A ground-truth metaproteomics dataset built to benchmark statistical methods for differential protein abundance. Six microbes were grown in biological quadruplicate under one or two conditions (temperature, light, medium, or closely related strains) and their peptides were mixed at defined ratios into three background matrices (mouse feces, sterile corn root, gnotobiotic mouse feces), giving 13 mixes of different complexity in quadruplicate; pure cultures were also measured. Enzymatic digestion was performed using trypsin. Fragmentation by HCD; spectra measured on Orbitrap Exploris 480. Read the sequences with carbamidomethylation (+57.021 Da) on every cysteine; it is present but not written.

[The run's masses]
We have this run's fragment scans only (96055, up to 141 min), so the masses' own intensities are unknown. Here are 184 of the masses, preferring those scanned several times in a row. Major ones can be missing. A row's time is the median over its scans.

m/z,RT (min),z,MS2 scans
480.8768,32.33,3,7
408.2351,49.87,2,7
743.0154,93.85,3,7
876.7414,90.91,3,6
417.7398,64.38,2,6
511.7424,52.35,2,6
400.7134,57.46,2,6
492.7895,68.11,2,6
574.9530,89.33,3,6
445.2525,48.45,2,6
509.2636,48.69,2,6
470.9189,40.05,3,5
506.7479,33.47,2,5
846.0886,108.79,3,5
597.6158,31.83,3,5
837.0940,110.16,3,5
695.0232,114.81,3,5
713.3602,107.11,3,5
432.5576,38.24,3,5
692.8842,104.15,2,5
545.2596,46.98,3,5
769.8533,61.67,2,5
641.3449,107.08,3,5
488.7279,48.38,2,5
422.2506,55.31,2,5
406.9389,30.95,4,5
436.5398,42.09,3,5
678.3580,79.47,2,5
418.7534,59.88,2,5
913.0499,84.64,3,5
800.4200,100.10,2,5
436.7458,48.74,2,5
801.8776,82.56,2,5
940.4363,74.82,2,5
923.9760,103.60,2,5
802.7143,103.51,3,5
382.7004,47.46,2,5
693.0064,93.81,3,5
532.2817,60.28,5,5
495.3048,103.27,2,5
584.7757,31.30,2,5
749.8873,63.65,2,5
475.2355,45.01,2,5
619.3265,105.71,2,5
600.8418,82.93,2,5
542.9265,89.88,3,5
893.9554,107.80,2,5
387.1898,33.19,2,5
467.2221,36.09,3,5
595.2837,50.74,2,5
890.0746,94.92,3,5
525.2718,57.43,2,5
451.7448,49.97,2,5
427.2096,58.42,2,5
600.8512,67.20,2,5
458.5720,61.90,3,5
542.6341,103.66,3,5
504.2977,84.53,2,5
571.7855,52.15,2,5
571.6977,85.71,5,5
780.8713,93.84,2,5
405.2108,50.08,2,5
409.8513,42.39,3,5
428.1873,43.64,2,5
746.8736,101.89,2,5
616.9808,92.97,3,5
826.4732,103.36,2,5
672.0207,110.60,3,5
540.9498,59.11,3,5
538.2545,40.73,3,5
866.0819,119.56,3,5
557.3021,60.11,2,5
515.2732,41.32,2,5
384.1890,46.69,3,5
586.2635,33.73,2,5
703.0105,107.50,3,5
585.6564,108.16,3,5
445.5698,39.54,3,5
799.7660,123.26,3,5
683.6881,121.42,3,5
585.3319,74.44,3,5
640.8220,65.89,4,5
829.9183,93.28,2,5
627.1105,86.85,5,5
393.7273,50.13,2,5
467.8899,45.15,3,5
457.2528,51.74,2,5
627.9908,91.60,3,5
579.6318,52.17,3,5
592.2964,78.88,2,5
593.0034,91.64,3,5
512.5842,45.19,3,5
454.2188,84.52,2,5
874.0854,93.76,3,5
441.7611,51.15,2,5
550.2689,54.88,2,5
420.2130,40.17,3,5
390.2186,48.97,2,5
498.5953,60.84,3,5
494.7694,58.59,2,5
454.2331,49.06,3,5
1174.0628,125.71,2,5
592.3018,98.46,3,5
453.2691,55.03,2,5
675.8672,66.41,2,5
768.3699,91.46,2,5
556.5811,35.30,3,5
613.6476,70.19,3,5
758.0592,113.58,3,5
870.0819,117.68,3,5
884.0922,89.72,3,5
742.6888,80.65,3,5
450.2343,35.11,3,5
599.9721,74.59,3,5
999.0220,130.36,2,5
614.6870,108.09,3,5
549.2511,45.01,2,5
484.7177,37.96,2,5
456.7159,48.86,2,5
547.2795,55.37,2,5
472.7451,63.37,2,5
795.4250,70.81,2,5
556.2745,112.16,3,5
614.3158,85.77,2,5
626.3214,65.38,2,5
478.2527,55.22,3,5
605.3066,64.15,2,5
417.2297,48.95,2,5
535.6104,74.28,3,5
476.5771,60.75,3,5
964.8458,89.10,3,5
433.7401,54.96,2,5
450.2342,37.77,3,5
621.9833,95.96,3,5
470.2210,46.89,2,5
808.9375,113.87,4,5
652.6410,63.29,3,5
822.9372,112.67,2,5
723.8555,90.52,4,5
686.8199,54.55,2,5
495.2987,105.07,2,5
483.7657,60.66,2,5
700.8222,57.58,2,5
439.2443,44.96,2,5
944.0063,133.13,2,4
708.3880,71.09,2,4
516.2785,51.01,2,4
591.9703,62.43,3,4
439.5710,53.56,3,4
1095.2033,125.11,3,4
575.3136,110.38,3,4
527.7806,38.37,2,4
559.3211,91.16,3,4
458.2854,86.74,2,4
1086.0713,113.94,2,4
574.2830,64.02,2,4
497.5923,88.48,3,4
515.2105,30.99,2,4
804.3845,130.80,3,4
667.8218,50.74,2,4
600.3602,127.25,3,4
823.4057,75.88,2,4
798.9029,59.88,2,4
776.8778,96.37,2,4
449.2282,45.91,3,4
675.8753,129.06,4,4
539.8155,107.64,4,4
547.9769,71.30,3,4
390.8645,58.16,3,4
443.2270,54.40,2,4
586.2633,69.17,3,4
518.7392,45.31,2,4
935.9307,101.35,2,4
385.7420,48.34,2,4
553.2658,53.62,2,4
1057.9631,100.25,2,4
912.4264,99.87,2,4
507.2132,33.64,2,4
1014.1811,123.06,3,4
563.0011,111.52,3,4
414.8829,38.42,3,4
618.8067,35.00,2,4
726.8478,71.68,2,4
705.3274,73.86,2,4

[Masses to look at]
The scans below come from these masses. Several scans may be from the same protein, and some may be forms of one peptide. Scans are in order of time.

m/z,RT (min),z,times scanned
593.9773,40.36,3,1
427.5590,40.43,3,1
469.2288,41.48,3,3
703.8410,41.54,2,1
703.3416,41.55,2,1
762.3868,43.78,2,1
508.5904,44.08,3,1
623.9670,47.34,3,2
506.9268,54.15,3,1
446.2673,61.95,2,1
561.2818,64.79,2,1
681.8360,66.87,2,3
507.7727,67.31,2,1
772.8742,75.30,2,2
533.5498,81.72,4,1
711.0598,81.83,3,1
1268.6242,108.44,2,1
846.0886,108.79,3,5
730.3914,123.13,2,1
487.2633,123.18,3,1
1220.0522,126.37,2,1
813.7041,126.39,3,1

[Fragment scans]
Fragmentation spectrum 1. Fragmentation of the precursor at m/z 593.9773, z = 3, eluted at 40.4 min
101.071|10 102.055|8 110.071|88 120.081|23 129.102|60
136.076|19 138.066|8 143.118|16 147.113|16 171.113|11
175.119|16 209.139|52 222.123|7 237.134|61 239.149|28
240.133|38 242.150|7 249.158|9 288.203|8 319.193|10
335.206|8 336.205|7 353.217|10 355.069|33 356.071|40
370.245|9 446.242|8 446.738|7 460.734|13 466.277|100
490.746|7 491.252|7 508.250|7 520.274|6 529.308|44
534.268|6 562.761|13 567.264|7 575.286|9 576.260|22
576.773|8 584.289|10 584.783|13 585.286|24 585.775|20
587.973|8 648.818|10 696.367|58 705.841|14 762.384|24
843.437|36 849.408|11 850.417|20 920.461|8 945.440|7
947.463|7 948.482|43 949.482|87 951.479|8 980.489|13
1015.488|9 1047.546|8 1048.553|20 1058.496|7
Annotation:
466.277,y4
110.071,imm(H)
696.367,y6
240.133,b2-17
843.437,y7
239.149,b2-18
762.384,y13^2
120.081,b2-18^2
175.119,y1
705.841,y12^2
460.734,b8-17^2
980.489,y8
353.217,b3-17
648.818,y11^2
101.071,a1
370.245,b3
587.973,precursor-18^3
920.461,b8-17
102.055,imm(E)
491.252,y8^2 isotope
490.746,y8^2
534.268,b9-17^2
Match: QKINSTQHFTEPPPR
Confidence: 0.99
Protein: DNA topoisomerase 1 (topA, Q1MII0, Rhizobium johnstonii)

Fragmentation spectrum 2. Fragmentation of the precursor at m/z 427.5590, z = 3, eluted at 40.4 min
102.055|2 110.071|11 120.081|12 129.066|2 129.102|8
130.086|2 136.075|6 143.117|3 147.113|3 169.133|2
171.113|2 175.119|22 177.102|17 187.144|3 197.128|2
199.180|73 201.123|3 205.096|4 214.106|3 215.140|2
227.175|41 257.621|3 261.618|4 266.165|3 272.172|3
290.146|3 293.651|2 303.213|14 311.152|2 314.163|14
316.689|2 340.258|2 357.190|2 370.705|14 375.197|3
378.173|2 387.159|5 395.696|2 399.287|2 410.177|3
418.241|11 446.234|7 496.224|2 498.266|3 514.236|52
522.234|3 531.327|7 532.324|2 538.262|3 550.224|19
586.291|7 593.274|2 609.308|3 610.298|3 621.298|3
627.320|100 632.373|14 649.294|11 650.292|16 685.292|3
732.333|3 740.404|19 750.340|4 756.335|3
Annotation:
175.119,y1
550.224,b4
303.213,y2
632.373,y5
418.241,y3
649.294,b5
531.327,y4
136.075,imm(Y)
387.159,b3
750.340,b6
621.298,a5
522.234,a4
732.333,b6-18
266.165,y4^2
316.689,y5^2
Match: DRDYVTIDKR
Confidence: 0.99
Protein: DNA topoisomerase 1 (topA, Q1MII0, Rhizobium johnstonii)

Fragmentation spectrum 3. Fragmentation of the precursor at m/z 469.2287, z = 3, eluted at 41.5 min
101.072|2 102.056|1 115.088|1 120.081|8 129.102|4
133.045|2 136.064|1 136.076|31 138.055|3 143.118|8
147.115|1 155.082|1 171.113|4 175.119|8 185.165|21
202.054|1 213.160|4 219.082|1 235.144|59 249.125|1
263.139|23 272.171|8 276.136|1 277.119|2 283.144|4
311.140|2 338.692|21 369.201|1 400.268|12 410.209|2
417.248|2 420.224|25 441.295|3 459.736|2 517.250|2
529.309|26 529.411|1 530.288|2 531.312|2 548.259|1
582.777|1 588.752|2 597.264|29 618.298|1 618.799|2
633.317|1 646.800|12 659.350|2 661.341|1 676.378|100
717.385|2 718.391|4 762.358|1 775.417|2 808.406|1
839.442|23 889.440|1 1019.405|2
Annotation:
597.264,y9^2
185.165,a2
646.800,y10^2
175.119,y1
213.160,b2
459.736,y7^2
417.248,y3
517.250,y8^2
588.752,y9-17^2
133.045,imm(C(cam))
633.317,y5
762.358,y6
102.056,imm(E)
Match: LVCDRESEIER
Confidence: 0.99
Protein: DNA topoisomerase 1 (topA, Q1MII0, Rhizobium johnstonii)
Probably co-isolated: VYFEKPR, charge 2, m/z 469.76; its peaks: b2 263.139, y2 272.171, y3 400.268, b3 410.209, y4 529.309, y5 676.378, y6 839.442

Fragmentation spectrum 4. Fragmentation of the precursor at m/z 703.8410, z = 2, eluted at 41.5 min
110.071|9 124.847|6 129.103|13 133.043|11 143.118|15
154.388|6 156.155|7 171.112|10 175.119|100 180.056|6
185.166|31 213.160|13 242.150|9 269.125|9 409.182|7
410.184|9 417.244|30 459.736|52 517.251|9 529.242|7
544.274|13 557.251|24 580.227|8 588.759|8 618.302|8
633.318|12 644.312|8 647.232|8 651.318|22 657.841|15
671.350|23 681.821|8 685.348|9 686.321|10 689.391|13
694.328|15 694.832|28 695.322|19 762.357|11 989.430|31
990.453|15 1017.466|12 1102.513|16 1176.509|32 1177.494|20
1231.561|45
Annotation:
175.119,y1
459.736,y7^2
1231.561,b10
1176.509,y9-17
185.166,a2
989.430,b8
417.244,y3
694.832,precursor-17^2
1102.513,b9
694.328,precursor-18^2
213.160,b2
633.318,y5
133.043,imm(C(cam))
762.357,y6
517.251,y8^2
644.312,b5
588.759,y9-17^2
Match: LVCDRESEIER as its M+1 isotope
Confidence: 0.99
Protein: DNA topoisomerase 1 (topA, Q1MII0, Rhizobium johnstonii)

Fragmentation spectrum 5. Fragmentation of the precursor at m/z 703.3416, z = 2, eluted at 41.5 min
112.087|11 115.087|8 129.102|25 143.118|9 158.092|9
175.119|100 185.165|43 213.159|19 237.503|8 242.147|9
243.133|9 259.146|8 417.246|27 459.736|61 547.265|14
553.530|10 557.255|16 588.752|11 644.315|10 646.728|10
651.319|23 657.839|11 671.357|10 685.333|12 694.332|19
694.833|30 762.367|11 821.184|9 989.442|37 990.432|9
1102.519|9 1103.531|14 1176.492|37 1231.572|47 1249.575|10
The same neutral mass as scan 3, in a different charge state and at about the same time. Shared peaks include scan 3's b2, y1, y3, y6 and y7^2.
Annotation:
175.119,y1
459.736,y7^2
1231.572,b10
185.165,a2
989.442,b8
1176.492,y9-17
694.833,precursor-17^2
417.246,y3
694.332,precursor-18^2
213.159,b2
588.752,y9-17^2
762.367,y6
112.087,imm(R-17)
644.315,b5
1102.519,b9
158.092,y1-17
243.133,internal EI
Match: LVCDRESEIER
Confidence: 0.99
Protein: DNA topoisomerase 1 (topA, Q1MII0, Rhizobium johnstonii)

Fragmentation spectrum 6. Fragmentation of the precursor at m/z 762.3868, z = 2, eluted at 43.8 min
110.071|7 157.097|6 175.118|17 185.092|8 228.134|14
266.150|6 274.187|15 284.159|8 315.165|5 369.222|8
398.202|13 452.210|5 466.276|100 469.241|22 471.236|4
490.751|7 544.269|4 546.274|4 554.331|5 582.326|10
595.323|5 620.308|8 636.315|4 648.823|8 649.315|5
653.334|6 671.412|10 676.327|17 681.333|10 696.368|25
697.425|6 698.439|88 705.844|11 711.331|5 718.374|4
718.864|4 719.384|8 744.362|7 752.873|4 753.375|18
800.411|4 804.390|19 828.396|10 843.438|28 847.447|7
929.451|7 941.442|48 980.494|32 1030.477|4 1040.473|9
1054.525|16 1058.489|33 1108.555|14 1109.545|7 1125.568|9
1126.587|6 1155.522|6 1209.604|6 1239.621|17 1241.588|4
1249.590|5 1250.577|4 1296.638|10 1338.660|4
Relative to scan 1, the neutral mass is about 256.15 Da lighter. Recurring here: that scan's y1, y4, y6, y7, y8, y8^2, y11^2 and y12^2.
Annotation:
466.276,y4
1058.489,b9
980.494,y8
843.438,y7
696.368,y6
753.375,precursor-18^2
175.118,y1
1108.555,y9
228.134,b2
398.202,b4-18
705.844,y12^2
828.396,b7
1296.638,y11
681.333,b6
1040.473,b9-18
369.222,y3
648.823,y11^2
490.751,y8^2
110.071,imm(H)
929.451,b8
653.334,a6
1155.522,b10
1209.604,y10
595.323,y5
315.165,b3
544.269,b5
546.274,y9-17^2
Match: INSTQHFTEPPPR
Confidence: 0.99
Protein: DNA topoisomerase 1 (topA, Q1MII0, Rhizobium johnstonii)

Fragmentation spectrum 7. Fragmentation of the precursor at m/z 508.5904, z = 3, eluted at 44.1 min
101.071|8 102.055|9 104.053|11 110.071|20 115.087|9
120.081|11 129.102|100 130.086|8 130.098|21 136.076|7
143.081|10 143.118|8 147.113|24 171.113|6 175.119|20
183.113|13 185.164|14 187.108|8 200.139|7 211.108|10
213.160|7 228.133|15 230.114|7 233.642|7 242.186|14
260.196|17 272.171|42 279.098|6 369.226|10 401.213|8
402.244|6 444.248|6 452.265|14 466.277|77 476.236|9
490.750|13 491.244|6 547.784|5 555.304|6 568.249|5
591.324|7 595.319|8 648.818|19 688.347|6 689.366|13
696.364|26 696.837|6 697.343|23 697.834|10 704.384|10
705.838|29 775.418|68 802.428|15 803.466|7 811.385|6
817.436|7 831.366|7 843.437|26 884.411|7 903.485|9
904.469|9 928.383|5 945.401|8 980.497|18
The same neutral mass as scan 6, at another charge and at about the same time. Recurring here: that scan's y4, y5, y6, y7, y8, y8^2, y11^2 and y12^2.
Annotation:
466.277,y4
272.171,y2
705.838,y12^2
843.437,y7
696.364,y6
175.119,y1
110.071,imm(H)
648.818,y11^2
980.497,y8
228.133,b2
490.750,y8^2
120.081,imm(F)
369.226,y3
211.108,b2-17
102.055,imm(E)
101.071,imm(Q)
595.319,y5
200.139,a2
233.642,y4^2
696.837,y12-18^2
Match: INSTQHFTEPPPR
Confidence: 0.99
Protein: DNA topoisomerase 1 (topA, Q1MII0, Rhizobium johnstonii)

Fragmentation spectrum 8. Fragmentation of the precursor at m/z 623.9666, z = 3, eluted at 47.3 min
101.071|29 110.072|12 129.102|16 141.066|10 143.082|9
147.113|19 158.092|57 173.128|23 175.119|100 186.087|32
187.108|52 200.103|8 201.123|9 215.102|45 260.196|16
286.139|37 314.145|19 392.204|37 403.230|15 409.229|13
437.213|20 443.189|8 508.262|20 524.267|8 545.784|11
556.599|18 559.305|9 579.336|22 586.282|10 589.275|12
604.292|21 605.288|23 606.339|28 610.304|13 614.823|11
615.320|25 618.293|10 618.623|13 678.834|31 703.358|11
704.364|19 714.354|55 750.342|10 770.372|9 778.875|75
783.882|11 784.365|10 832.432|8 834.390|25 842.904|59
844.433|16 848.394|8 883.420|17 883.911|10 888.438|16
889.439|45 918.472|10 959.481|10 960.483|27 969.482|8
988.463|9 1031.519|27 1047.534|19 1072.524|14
Annotation:
175.119,y1
778.875,y13^2
842.904,y14^2
158.092,a2
714.354,y12^2
186.087,b2
678.834,y11^2
101.071,imm(Q)
834.390,y14-17^2
437.213,y3
314.145,b3
888.438,y7-18
610.304,y10^2
618.623,precursor-17^3 isotope
110.072,imm(H)
545.784,y9^2
750.342,y6
618.293,precursor-17^3
848.394,b15^2
443.189,b4
200.103,internal AQ
Match: NAQEAHEAIRPTDFDR
Confidence: 0.99
Protein: DNA topoisomerase 1 (topA, Q1MII0, Rhizobium johnstonii)
Probably co-isolated: DVAAGQVGEAEAK, charge 2, m/z 622.81; its peaks: y1 147.113, b2 215.102, b3 286.139, y6 604.292, y7 703.358, y10 959.481

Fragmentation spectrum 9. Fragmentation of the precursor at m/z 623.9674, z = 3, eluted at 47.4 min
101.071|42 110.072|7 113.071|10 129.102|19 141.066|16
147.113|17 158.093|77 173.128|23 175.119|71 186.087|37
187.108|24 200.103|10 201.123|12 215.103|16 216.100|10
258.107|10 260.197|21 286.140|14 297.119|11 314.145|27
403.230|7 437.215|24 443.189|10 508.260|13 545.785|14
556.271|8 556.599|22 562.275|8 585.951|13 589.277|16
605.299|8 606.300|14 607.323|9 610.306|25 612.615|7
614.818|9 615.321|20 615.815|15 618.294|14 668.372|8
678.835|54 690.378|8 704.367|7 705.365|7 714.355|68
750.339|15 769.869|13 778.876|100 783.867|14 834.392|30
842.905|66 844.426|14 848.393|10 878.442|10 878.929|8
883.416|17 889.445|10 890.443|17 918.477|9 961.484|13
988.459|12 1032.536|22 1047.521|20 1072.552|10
Same precursor as scan 8 and at about the same time. Recurring here: scan 8's y3, y6, y9^2, y10^2, y11^2, y12^2, y13^2 and y14^2.
Annotation:
778.876,y13^2
158.093,a2
175.119,y1
714.355,y12^2
842.905,y14^2
678.835,y11^2
101.071,imm(Q)
186.087,b2
834.392,y14-17^2
314.145,b3
610.306,y10^2
437.215,y3
750.339,y6
618.294,precursor-17^3
545.785,y9^2
585.951,y15^3
769.869,y13-18^2
297.119,b3-17
200.103,internal AQ
258.107,internal QE
443.189,b4
1072.552,y9-18
848.393,b15^2
562.275,y14^3
110.072,imm(H)
Match: NAQEAHEAIRPTDFDR
Confidence: 0.99
Protein: DNA topoisomerase 1 (topA, Q1MII0, Rhizobium johnstonii)

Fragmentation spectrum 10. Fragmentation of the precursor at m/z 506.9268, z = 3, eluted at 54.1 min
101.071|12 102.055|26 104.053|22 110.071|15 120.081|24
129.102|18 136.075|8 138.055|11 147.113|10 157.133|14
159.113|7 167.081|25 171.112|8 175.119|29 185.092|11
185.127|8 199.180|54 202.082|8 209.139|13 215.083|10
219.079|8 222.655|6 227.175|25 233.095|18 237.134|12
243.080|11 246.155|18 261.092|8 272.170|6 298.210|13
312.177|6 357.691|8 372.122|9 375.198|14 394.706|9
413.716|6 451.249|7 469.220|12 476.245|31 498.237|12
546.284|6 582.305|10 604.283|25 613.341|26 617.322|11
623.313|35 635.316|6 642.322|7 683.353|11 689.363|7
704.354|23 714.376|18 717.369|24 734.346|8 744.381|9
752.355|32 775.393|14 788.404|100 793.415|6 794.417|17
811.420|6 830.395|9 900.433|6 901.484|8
Annotation:
175.119,y1
102.055,imm(E)
613.341,b6
704.354,y6
104.053,imm(M)
775.393,y7
101.071,imm(Q)
617.322,y5
744.381,b7
546.284,y4
Match: RGIASQMASAEIER
Confidence: 0.90
Protein: DNA topoisomerase 1 (topA, Q1MII0, Rhizobium johnstonii)
Probably co-isolated: EMEFTEAR, charge 2, m/z 506.72; its peaks: y2 246.155, b2 261.092, y3 375.198, y4 476.245, y5 623.313, y6 752.355

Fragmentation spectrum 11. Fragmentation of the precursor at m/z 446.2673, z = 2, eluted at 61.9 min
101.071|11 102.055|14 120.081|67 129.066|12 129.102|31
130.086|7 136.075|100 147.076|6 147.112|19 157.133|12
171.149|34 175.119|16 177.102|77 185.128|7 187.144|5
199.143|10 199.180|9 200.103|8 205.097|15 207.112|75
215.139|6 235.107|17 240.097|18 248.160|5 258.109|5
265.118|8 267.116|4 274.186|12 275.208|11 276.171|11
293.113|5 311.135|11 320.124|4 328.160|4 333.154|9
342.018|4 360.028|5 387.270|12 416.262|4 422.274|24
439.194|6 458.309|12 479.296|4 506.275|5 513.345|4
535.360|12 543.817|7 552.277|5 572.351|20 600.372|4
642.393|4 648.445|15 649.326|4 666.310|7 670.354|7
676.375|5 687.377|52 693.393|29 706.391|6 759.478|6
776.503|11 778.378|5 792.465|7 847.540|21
Annotation:
120.081,imm(F)
171.149,a2
129.102,y1-18
693.393,y6
147.112,y1
199.143,b2
792.465,y7
130.086,y1-17
248.160,y2
Match: VVFNAITK
Confidence: 0.65
Alternatives: other (0.35)
Protein: DNA topoisomerase 1 (topA, Q1MII0, Rhizobium johnstonii), if the peptide is right
Probably co-isolated: GFDNALVR, charge 2, m/z 446.24; its peaks: y1 175.119, b2 205.097, y2 274.186, b3 320.124, y3 387.270, y4 458.309, y5 572.351, y6 687.377

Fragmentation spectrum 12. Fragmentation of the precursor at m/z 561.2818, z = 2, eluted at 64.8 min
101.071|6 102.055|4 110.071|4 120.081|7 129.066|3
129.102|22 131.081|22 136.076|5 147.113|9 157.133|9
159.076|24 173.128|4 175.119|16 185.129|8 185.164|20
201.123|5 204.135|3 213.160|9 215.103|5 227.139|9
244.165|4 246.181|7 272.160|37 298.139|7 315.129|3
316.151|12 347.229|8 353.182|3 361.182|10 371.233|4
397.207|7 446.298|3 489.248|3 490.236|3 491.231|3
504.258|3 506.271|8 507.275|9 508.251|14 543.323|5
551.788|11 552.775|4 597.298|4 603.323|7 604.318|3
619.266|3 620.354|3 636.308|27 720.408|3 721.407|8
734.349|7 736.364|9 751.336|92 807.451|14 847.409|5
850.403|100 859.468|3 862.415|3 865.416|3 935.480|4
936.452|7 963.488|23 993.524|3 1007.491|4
Annotation:
850.403,y7
751.336,y6
272.160,b3
636.308,y5
159.076,b2
963.488,y8
131.081,a2
185.164,internal IV-28
175.119,y1
508.251,y4
361.182,y3
213.160,internal IV
157.133,internal AI-28
185.129,internal AI
120.081,imm(F)
101.071,imm(Q)
215.103,internal VD
244.165,a3
102.055,imm(E)
490.236,y4-18
Match: SAIVDQFGER
Confidence: 0.99
Protein: DNA topoisomerase 1 (topA, Q1MII0, Rhizobium johnstonii)

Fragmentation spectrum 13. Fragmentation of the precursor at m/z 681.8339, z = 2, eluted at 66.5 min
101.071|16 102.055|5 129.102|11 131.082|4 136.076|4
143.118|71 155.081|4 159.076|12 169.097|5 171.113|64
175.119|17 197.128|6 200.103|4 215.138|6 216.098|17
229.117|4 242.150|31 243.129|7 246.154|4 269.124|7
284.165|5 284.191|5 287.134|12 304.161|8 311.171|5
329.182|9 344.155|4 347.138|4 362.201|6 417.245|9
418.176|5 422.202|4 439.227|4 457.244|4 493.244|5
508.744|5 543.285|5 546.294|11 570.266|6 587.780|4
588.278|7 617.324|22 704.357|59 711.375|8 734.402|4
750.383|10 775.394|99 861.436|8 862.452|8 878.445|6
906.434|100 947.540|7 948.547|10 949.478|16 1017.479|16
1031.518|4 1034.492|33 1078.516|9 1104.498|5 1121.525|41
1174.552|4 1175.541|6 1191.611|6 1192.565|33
Against scan 10, this peptide measures about 156.11 Da lighter. The peaks in common include that scan's y1, y4, y5, y6 and y7. Shifted by that mass: scan 10's b6 to 457.244 (b5 here), b7 to 588.278 (b6 here).
Annotation:
906.434,y8
775.394,y7
143.118,a2
171.113,b2
704.357,y6
1121.525,y10
1034.492,y9
1192.565,y11
242.150,b3
617.324,y5
175.119,y1
216.098,internal SQ
101.071,imm(Q)
287.134,y2-17
159.076,internal AS
546.294,y4
417.245,y3
329.182,b4
304.161,y2
588.278,b6
1175.541,y11-17
570.266,b6-18
418.176,internal ASQM
508.744,y9-18^2
1104.498,y10-17
102.055,imm(E)
311.171,b4-18
587.780,y11-18^2
439.227,b5-18
1174.552,y11-18
347.138,internal SQM
131.082,internal AS-28
457.244,b5
Match: GIASQMASAEIER
Confidence: 0.99
Protein: DNA topoisomerase 1 (topA, Q1MII0, Rhizobium johnstonii)
Probably co-isolated: AVLEAQGSIMTNK, charge 2, m/z 681.36; its peaks: y3 362.201, y4 493.244, y7 750.383, y8 878.445, y9 949.478, y10 1078.516

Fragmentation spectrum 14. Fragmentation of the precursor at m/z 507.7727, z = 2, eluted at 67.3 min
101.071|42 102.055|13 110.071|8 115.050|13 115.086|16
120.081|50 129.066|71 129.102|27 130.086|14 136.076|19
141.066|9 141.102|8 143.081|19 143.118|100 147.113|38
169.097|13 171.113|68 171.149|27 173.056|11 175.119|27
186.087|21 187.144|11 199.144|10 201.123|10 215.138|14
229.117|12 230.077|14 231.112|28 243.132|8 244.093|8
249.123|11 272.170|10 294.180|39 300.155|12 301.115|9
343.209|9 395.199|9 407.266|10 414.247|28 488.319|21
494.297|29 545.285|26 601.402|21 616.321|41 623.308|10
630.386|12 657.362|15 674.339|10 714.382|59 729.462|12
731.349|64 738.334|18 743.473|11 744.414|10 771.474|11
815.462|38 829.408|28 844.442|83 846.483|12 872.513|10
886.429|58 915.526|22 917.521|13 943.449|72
Annotation:
143.118,a2
171.113,b2
731.349,y7
616.321,y6
414.247,y4
175.119,y1
545.285,y5
300.155,y6-17^2
272.170,y2
343.209,y3
Match: AVLDAMAAPR
Confidence: 0.99
Protein: DNA topoisomerase 1 (topA, Q1MII0, Rhizobium johnstonii)
Probably co-isolated: AGGDGYSIFK, charge 2, m/z 507.75; its peaks: b2 129.066, y1 147.113, b3 186.087, y2 294.180, b4 301.115, y3 407.266, y4 494.297, y5 657.362, y6 714.382, y7 829.408, y8 886.429, y9 943.449

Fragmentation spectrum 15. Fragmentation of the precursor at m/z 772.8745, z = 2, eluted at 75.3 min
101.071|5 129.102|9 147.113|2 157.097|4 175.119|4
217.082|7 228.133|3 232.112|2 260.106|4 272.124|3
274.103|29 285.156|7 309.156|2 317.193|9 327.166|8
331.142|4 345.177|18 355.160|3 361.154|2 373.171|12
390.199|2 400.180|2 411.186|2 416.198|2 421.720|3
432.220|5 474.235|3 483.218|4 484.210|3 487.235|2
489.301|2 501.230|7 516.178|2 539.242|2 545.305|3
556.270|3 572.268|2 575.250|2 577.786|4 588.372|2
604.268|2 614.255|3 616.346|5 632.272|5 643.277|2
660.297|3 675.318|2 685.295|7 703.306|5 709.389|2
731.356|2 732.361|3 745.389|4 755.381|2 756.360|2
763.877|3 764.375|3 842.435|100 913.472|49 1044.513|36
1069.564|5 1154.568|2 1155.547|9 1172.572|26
Annotation:
842.435,y8
913.472,y9
1044.513,y10
274.103,b3
1172.572,y11
345.177,a4
373.171,b4
1155.547,y11-17
129.102,internal GV-28
317.193,y3
217.082,b2
285.156,internal GVQ
501.230,b5
685.295,b7-18
703.306,b7
616.346,y6
101.071,imm(Q)
432.220,y4
632.272,b6
483.218,b5-18
260.106,internal QM
175.119,y1
331.142,internal QMA
745.389,y7
577.786,y11-18^2
157.097,internal GV
355.160,b4-18
614.255,b6-18
421.720,y8^2
545.305,y5
228.133,internal VQ
272.124,internal DGV
400.180,internal DGVQ
416.198,internal GVQM
1154.568,y11-18
232.112,internal QM-28
Match: TDGVQMAPEAIDAAR
Confidence: 0.99
Protein: DNA topoisomerase 1 (topA, Q1MII0, Rhizobium johnstonii)

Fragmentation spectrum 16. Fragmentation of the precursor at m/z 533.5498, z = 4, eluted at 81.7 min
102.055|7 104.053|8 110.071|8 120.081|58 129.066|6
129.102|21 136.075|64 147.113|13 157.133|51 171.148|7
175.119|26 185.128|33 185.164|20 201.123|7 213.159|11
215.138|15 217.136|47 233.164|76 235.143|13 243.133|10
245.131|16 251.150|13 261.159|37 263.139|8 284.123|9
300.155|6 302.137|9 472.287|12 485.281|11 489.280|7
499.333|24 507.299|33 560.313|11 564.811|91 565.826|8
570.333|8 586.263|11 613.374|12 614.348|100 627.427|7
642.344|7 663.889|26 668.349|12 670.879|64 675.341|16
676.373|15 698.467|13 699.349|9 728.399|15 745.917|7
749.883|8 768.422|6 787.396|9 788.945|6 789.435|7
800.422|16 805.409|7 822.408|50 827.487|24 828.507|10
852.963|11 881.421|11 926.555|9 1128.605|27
Annotation:
614.348,y11^2
136.075,imm(Y)
157.133,a2
507.299,y9^2
185.128,b2
175.119,y1
663.889,y12^2
499.333,y4
698.467,y6
852.963,y16^2
787.396,b8-18
642.344,b7
102.055,imm(E)
627.427,y5
805.409,b8
788.945,y14^2
300.155,internal LEG
Match: ALLEGASYVVDSVEAKPVKR
Confidence: 0.99
Protein: DNA topoisomerase 1 (topA, Q1MII0, Rhizobium johnstonii)
Probably co-isolated: MIFDAGSGLR, charge 2, m/z 533.77; its peaks: b2 245.131, y5 489.280, y6 560.313, y7 675.341, y8 822.408

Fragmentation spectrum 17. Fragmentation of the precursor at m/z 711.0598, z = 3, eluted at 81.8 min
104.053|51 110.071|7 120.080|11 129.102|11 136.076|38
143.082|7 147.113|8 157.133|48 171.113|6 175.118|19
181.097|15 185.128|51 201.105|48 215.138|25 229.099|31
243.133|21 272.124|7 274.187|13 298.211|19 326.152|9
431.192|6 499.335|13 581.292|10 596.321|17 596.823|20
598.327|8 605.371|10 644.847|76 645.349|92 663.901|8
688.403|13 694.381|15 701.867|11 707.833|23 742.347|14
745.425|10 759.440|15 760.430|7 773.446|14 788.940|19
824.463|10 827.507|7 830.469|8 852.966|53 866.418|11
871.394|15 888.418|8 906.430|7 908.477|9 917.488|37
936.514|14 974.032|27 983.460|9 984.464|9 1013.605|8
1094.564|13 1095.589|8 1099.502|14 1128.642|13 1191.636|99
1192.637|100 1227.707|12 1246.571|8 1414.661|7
Same neutral mass as scan 16, at another charge and at about the same time. Shared peaks include scan 16's b2, y1, y4, y14^2 and y16^2.
Annotation:
852.966,y16^2
185.128,b2
157.133,a2
136.076,imm(Y)
917.488,y17^2
974.032,y18^2
298.211,b3
175.118,y1
788.940,y14^2
1128.642,y10
499.335,y4
1227.707,y11
745.425,y13^2
824.463,y15^2
908.477,y17-18^2
1013.605,y9
827.507,y7
Match: ALLEGASYVVDSVEAKPVKR
Confidence: 0.99
Protein: DNA topoisomerase 1 (topA, Q1MII0, Rhizobium johnstonii)
Probably co-isolated: LGYAEADPAFDIEGNDTAHK, charge 3, m/z 711.99; its peaks: y1 147.113, b2 171.113, y7 742.347, y8 871.394, y10 1099.502, y11 1246.571, y13 1414.661

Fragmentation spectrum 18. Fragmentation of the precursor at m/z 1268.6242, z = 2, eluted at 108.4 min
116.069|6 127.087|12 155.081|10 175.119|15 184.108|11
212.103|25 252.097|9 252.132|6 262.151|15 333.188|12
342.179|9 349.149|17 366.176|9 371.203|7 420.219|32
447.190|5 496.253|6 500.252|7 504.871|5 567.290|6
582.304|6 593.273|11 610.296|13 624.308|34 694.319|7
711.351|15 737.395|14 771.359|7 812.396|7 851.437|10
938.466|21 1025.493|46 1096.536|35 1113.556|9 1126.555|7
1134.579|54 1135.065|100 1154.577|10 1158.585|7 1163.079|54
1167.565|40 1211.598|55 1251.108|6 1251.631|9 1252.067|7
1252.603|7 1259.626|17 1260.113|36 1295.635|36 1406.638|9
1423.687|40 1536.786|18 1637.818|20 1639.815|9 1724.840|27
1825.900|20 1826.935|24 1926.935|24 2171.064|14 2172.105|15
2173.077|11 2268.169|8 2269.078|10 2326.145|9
Annotation:
1211.598,y24^2
1134.579,y22^2
1163.079,y23^2
1025.493,y10
1423.687,y14
1167.565,y12
1260.113,precursor-17^2
1295.635,y13
1096.536,y11
624.308,y6
420.219,y4
1724.840,y17
212.103,b2
1926.935,y19
938.466,y9
1825.900,y18
1637.818,y16
1536.786,y15
349.149,b4-17
1259.626,precursor-18^2
175.119,y1
262.151,y2
711.351,b7
2171.064,y21
737.395,y7
610.296,b6
127.087,internal PG-28
333.188,y3
184.108,a2
593.273,b6-17
1154.577,y23-17^2
155.081,internal PG
851.437,y8
366.176,b4
342.179,internal PPF
252.097,b3-17
1113.556,b11
812.396,b8
694.319,b7-17
567.290,y5
496.253,internal PGPPF
582.304,a6
252.132,internal PGP
Match: NPGPPFTTSTLQQAASSNLGFSASR
Confidence: 0.99
Protein: DNA topoisomerase 1 (topA, Q1MII0, Rhizobium johnstonii)

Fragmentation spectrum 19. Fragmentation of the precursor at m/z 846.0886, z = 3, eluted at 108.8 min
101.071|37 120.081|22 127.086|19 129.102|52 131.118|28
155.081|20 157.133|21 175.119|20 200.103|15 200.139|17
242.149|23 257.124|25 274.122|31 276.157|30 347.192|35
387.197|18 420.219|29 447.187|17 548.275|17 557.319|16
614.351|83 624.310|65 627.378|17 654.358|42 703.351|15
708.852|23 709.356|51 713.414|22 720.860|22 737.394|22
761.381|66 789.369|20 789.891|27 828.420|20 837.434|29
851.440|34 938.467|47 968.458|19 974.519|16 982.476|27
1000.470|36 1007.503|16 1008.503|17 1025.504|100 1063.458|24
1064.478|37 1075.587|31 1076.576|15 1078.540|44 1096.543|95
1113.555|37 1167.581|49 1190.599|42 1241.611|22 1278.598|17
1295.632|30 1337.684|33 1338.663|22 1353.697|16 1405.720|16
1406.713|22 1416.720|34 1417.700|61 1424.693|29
The same neutral mass as scan 18, in a different charge state and at about the same time. Shared peaks include scan 18's y6, y7, y8, y9, y10, y11, y12 and y13.
Annotation:
1025.504,y10
1096.543,y11
624.310,y6
1167.581,y12
938.467,y9
101.071,imm(Q)
1113.555,b11
1000.470,b10
851.440,y8
1295.632,y13
420.219,y4
1241.611,b12
120.081,imm(F)
737.394,y7
175.119,y1
1278.598,y13-17
703.351,y14-18^2
Match: NPGPPFTTSTLQQAASSNLGFSASR
Confidence: 0.99
Protein: DNA topoisomerase 1 (topA, Q1MII0, Rhizobium johnstonii)
Probably co-isolated: LGPSFDTNFVGPIAKE, charge 2, m/z 846.43; its peaks: y2 276.157, y3 347.192, y6 614.351, y7 713.414, y11 1190.599, b14 1416.720

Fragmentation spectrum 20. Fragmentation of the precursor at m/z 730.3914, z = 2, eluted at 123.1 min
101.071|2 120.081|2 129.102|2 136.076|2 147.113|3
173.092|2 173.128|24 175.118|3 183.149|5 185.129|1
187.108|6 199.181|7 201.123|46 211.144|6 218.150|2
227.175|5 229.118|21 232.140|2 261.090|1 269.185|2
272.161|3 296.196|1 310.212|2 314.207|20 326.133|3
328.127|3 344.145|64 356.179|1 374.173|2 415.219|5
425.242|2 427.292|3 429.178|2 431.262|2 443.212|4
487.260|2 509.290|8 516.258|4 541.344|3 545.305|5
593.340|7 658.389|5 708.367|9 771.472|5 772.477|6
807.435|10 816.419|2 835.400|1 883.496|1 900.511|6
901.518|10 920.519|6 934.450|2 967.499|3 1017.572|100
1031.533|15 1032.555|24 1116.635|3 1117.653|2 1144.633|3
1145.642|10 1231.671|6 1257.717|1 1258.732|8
Annotation:
1017.572,y9
344.145,b3
201.123,a2
229.118,b2
807.435,y7
708.367,y6
509.290,y9^2
593.340,y5
211.144,internal PL
1231.671,y11
920.519,y8
415.219,a4
183.149,internal PL-28
443.212,b4
1116.635,y10
326.133,b3-18
175.118,y1
310.212,internal VPL
425.242,internal LDVP
136.076,imm(Y)
185.129,internal LA
Match: DLDVPLVDAYLAR
Confidence: 0.50
Alternatives: DIDVPLVDAYLAR (0.50)
Leucine and isoleucine cannot be told apart here.
Protein: DNA topoisomerase 1 (topA, Q1MII0, Rhizobium johnstonii)
Probably co-isolated: TVLIMELINNVAK, charge 2, m/z 729.42; its peaks: y1 147.113, y2 218.150, b3 314.207, b4 427.292, y4 431.262, y5 545.305, y6 658.389, y7 771.472, y8 900.511, y10 1144.633, y11 1257.717

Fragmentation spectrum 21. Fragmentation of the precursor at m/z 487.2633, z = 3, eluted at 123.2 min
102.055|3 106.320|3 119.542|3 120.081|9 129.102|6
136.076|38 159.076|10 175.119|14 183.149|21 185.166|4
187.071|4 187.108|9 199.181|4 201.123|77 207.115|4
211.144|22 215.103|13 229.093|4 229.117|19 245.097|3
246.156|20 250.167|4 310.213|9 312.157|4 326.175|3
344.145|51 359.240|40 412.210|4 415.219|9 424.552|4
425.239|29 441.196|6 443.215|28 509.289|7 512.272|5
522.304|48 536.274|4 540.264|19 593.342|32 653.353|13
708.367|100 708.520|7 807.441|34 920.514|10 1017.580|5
Annotation:
708.367,y6
201.123,a2
344.145,b3
522.304,y4
359.240,y3
136.076,imm(Y)
807.441,y7
593.342,y5
425.239,internal LDVP
443.215,b4
211.144,internal PL
183.149,internal PL-28
246.156,y2
540.264,b5
229.117,b2
175.119,y1
653.353,b6
215.103,internal DV
920.514,y8
159.076,internal DA-28
187.108,internal DV-28
310.213,internal VPL
415.219,a4
509.289,y9^2
1017.580,y9
512.272,a5
312.157,internal DVP
187.071,internal DA
Match: DLDVPLVDAYLAR
Confidence: 0.50
Alternatives: DIDVPLVDAYLAR (0.50)
Leucine and isoleucine cannot be told apart here.
Protein: DNA topoisomerase 1 (topA, Q1MII0, Rhizobium johnstonii)

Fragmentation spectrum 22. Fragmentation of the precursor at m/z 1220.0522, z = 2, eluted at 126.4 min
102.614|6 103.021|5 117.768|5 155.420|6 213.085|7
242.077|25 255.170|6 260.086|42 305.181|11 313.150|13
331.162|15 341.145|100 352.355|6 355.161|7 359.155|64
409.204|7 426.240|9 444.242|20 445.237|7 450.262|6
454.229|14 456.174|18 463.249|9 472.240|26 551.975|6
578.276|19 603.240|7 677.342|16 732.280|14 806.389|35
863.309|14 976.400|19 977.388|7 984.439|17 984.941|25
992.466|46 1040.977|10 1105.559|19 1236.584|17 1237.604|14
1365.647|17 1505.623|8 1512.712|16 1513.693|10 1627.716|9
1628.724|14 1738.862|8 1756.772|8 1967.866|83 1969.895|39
Annotation:
341.145,b4-18
1967.866,y17
359.155,b4
992.466,y9
260.086,b3
806.389,y8
472.240,b5
984.941,y17^2 isotope
242.077,b3-18
444.242,a5
578.276,y6
1105.559,y10
456.174,internal PDQD
1365.647,y12
1236.584,y11
984.439,y17^2
1512.712,y13
677.342,y7
331.162,a4
454.229,b5-18
1628.724,y14 isotope
732.280,internal PDQDFE
305.181,y3
1040.977,y18^2
463.249,y5
1627.716,y14
213.085,internal PD
603.240,internal PDQDF
445.237,y5-18
Match: DGSVLPDQDFEMLWEVDSASAK
Confidence: 0.50
Alternatives: DGSVLPDQDFEMIWEVDSASAK (0.50)
Leucine and isoleucine cannot be told apart here.
Protein: DNA topoisomerase 1 (topA, Q1MII0, Rhizobium johnstonii)

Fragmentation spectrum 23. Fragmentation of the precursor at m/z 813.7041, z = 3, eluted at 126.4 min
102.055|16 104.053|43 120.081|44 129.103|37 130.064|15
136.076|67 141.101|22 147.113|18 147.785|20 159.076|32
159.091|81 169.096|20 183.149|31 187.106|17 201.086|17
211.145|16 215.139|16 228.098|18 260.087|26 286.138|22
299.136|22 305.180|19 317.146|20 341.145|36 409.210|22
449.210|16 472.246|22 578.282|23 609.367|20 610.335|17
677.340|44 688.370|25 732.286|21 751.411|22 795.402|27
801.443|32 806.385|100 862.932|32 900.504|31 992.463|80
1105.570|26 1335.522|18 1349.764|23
Annotation:
806.385,y8
159.091,imm(W)
992.463,y9
677.340,y7
120.081,imm(F)
104.053,imm(M)
129.103,y1-18
341.145,b4-18
159.076,internal SA
183.149,internal LP-28
260.087,b3
1105.570,y10
578.282,y6
472.246,b5
732.286,internal PDQDFE
169.096,internal SV-18
317.146,internal SASA
305.180,y3
147.113,y1
187.106,internal SV
211.145,internal LP
102.055,imm(E)
Match: DGSVLPDQDFEMLWEVDSASAK
Confidence: 0.45
Alternatives: DGSVLPDQDFEMIWEVDSASAK (0.45)
Leucine and isoleucine cannot be told apart here.
Protein: DNA topoisomerase 1 (topA, Q1MII0, Rhizobium johnstonii)

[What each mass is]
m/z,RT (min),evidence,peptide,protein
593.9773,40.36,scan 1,QKINSTQHFTEPPPR,topA
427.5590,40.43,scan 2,DRDYVTIDKR,topA
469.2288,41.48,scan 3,LVCDRESEIER,topA
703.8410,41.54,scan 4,LVCDRESEIER as its M+1 isotope,topA
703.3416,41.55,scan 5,LVCDRESEIER,topA
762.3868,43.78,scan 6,INSTQHFTEPPPR,topA
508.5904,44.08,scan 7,INSTQHFTEPPPR,topA
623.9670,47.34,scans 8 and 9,NAQEAHEAIRPTDFDR,topA
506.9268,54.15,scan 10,RGIASQMASAEIER,topA
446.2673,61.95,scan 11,VVFNAITK (uncertain),"topA, if the peptide is right"
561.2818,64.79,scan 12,SAIVDQFGER,topA
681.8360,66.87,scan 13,GIASQMASAEIER,topA
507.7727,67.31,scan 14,AVLDAMAAPR,topA
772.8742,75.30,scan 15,TDGVQMAPEAIDAAR,topA
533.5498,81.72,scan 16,ALLEGASYVVDSVEAKPVKR,topA
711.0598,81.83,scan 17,ALLEGASYVVDSVEAKPVKR,topA
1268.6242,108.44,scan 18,NPGPPFTTSTLQQAASSNLGFSASR,topA
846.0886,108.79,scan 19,NPGPPFTTSTLQQAASSNLGFSASR,topA
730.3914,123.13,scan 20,DLDVPLVDAYLAR (I or L uncertain),topA
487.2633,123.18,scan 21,DLDVPLVDAYLAR (I or L uncertain),topA
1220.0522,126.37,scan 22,DGSVLPDQDFEMLWEVDSASAK (I or L uncertain),topA
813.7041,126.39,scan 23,DGSVLPDQDFEMLWEVDSASAK (I or L uncertain),topA

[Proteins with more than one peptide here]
- Scans 1, 2, 3, 4, 5, 6, 7, 8, 9, 10, 12, 13, 14, 15, 16, 17, 18, 19, 20, 21, 22 and 23: 14 peptides of DNA topoisomerase 1 (topA, Q1MII0, Rhizobium johnstonii). These scans cover residues 39-60, 119-141, 176-186, 235-279, 306-330, 345-360, 383-396, 459-473 and 503-512 of its 884 residues. Scan 11 may belong here too.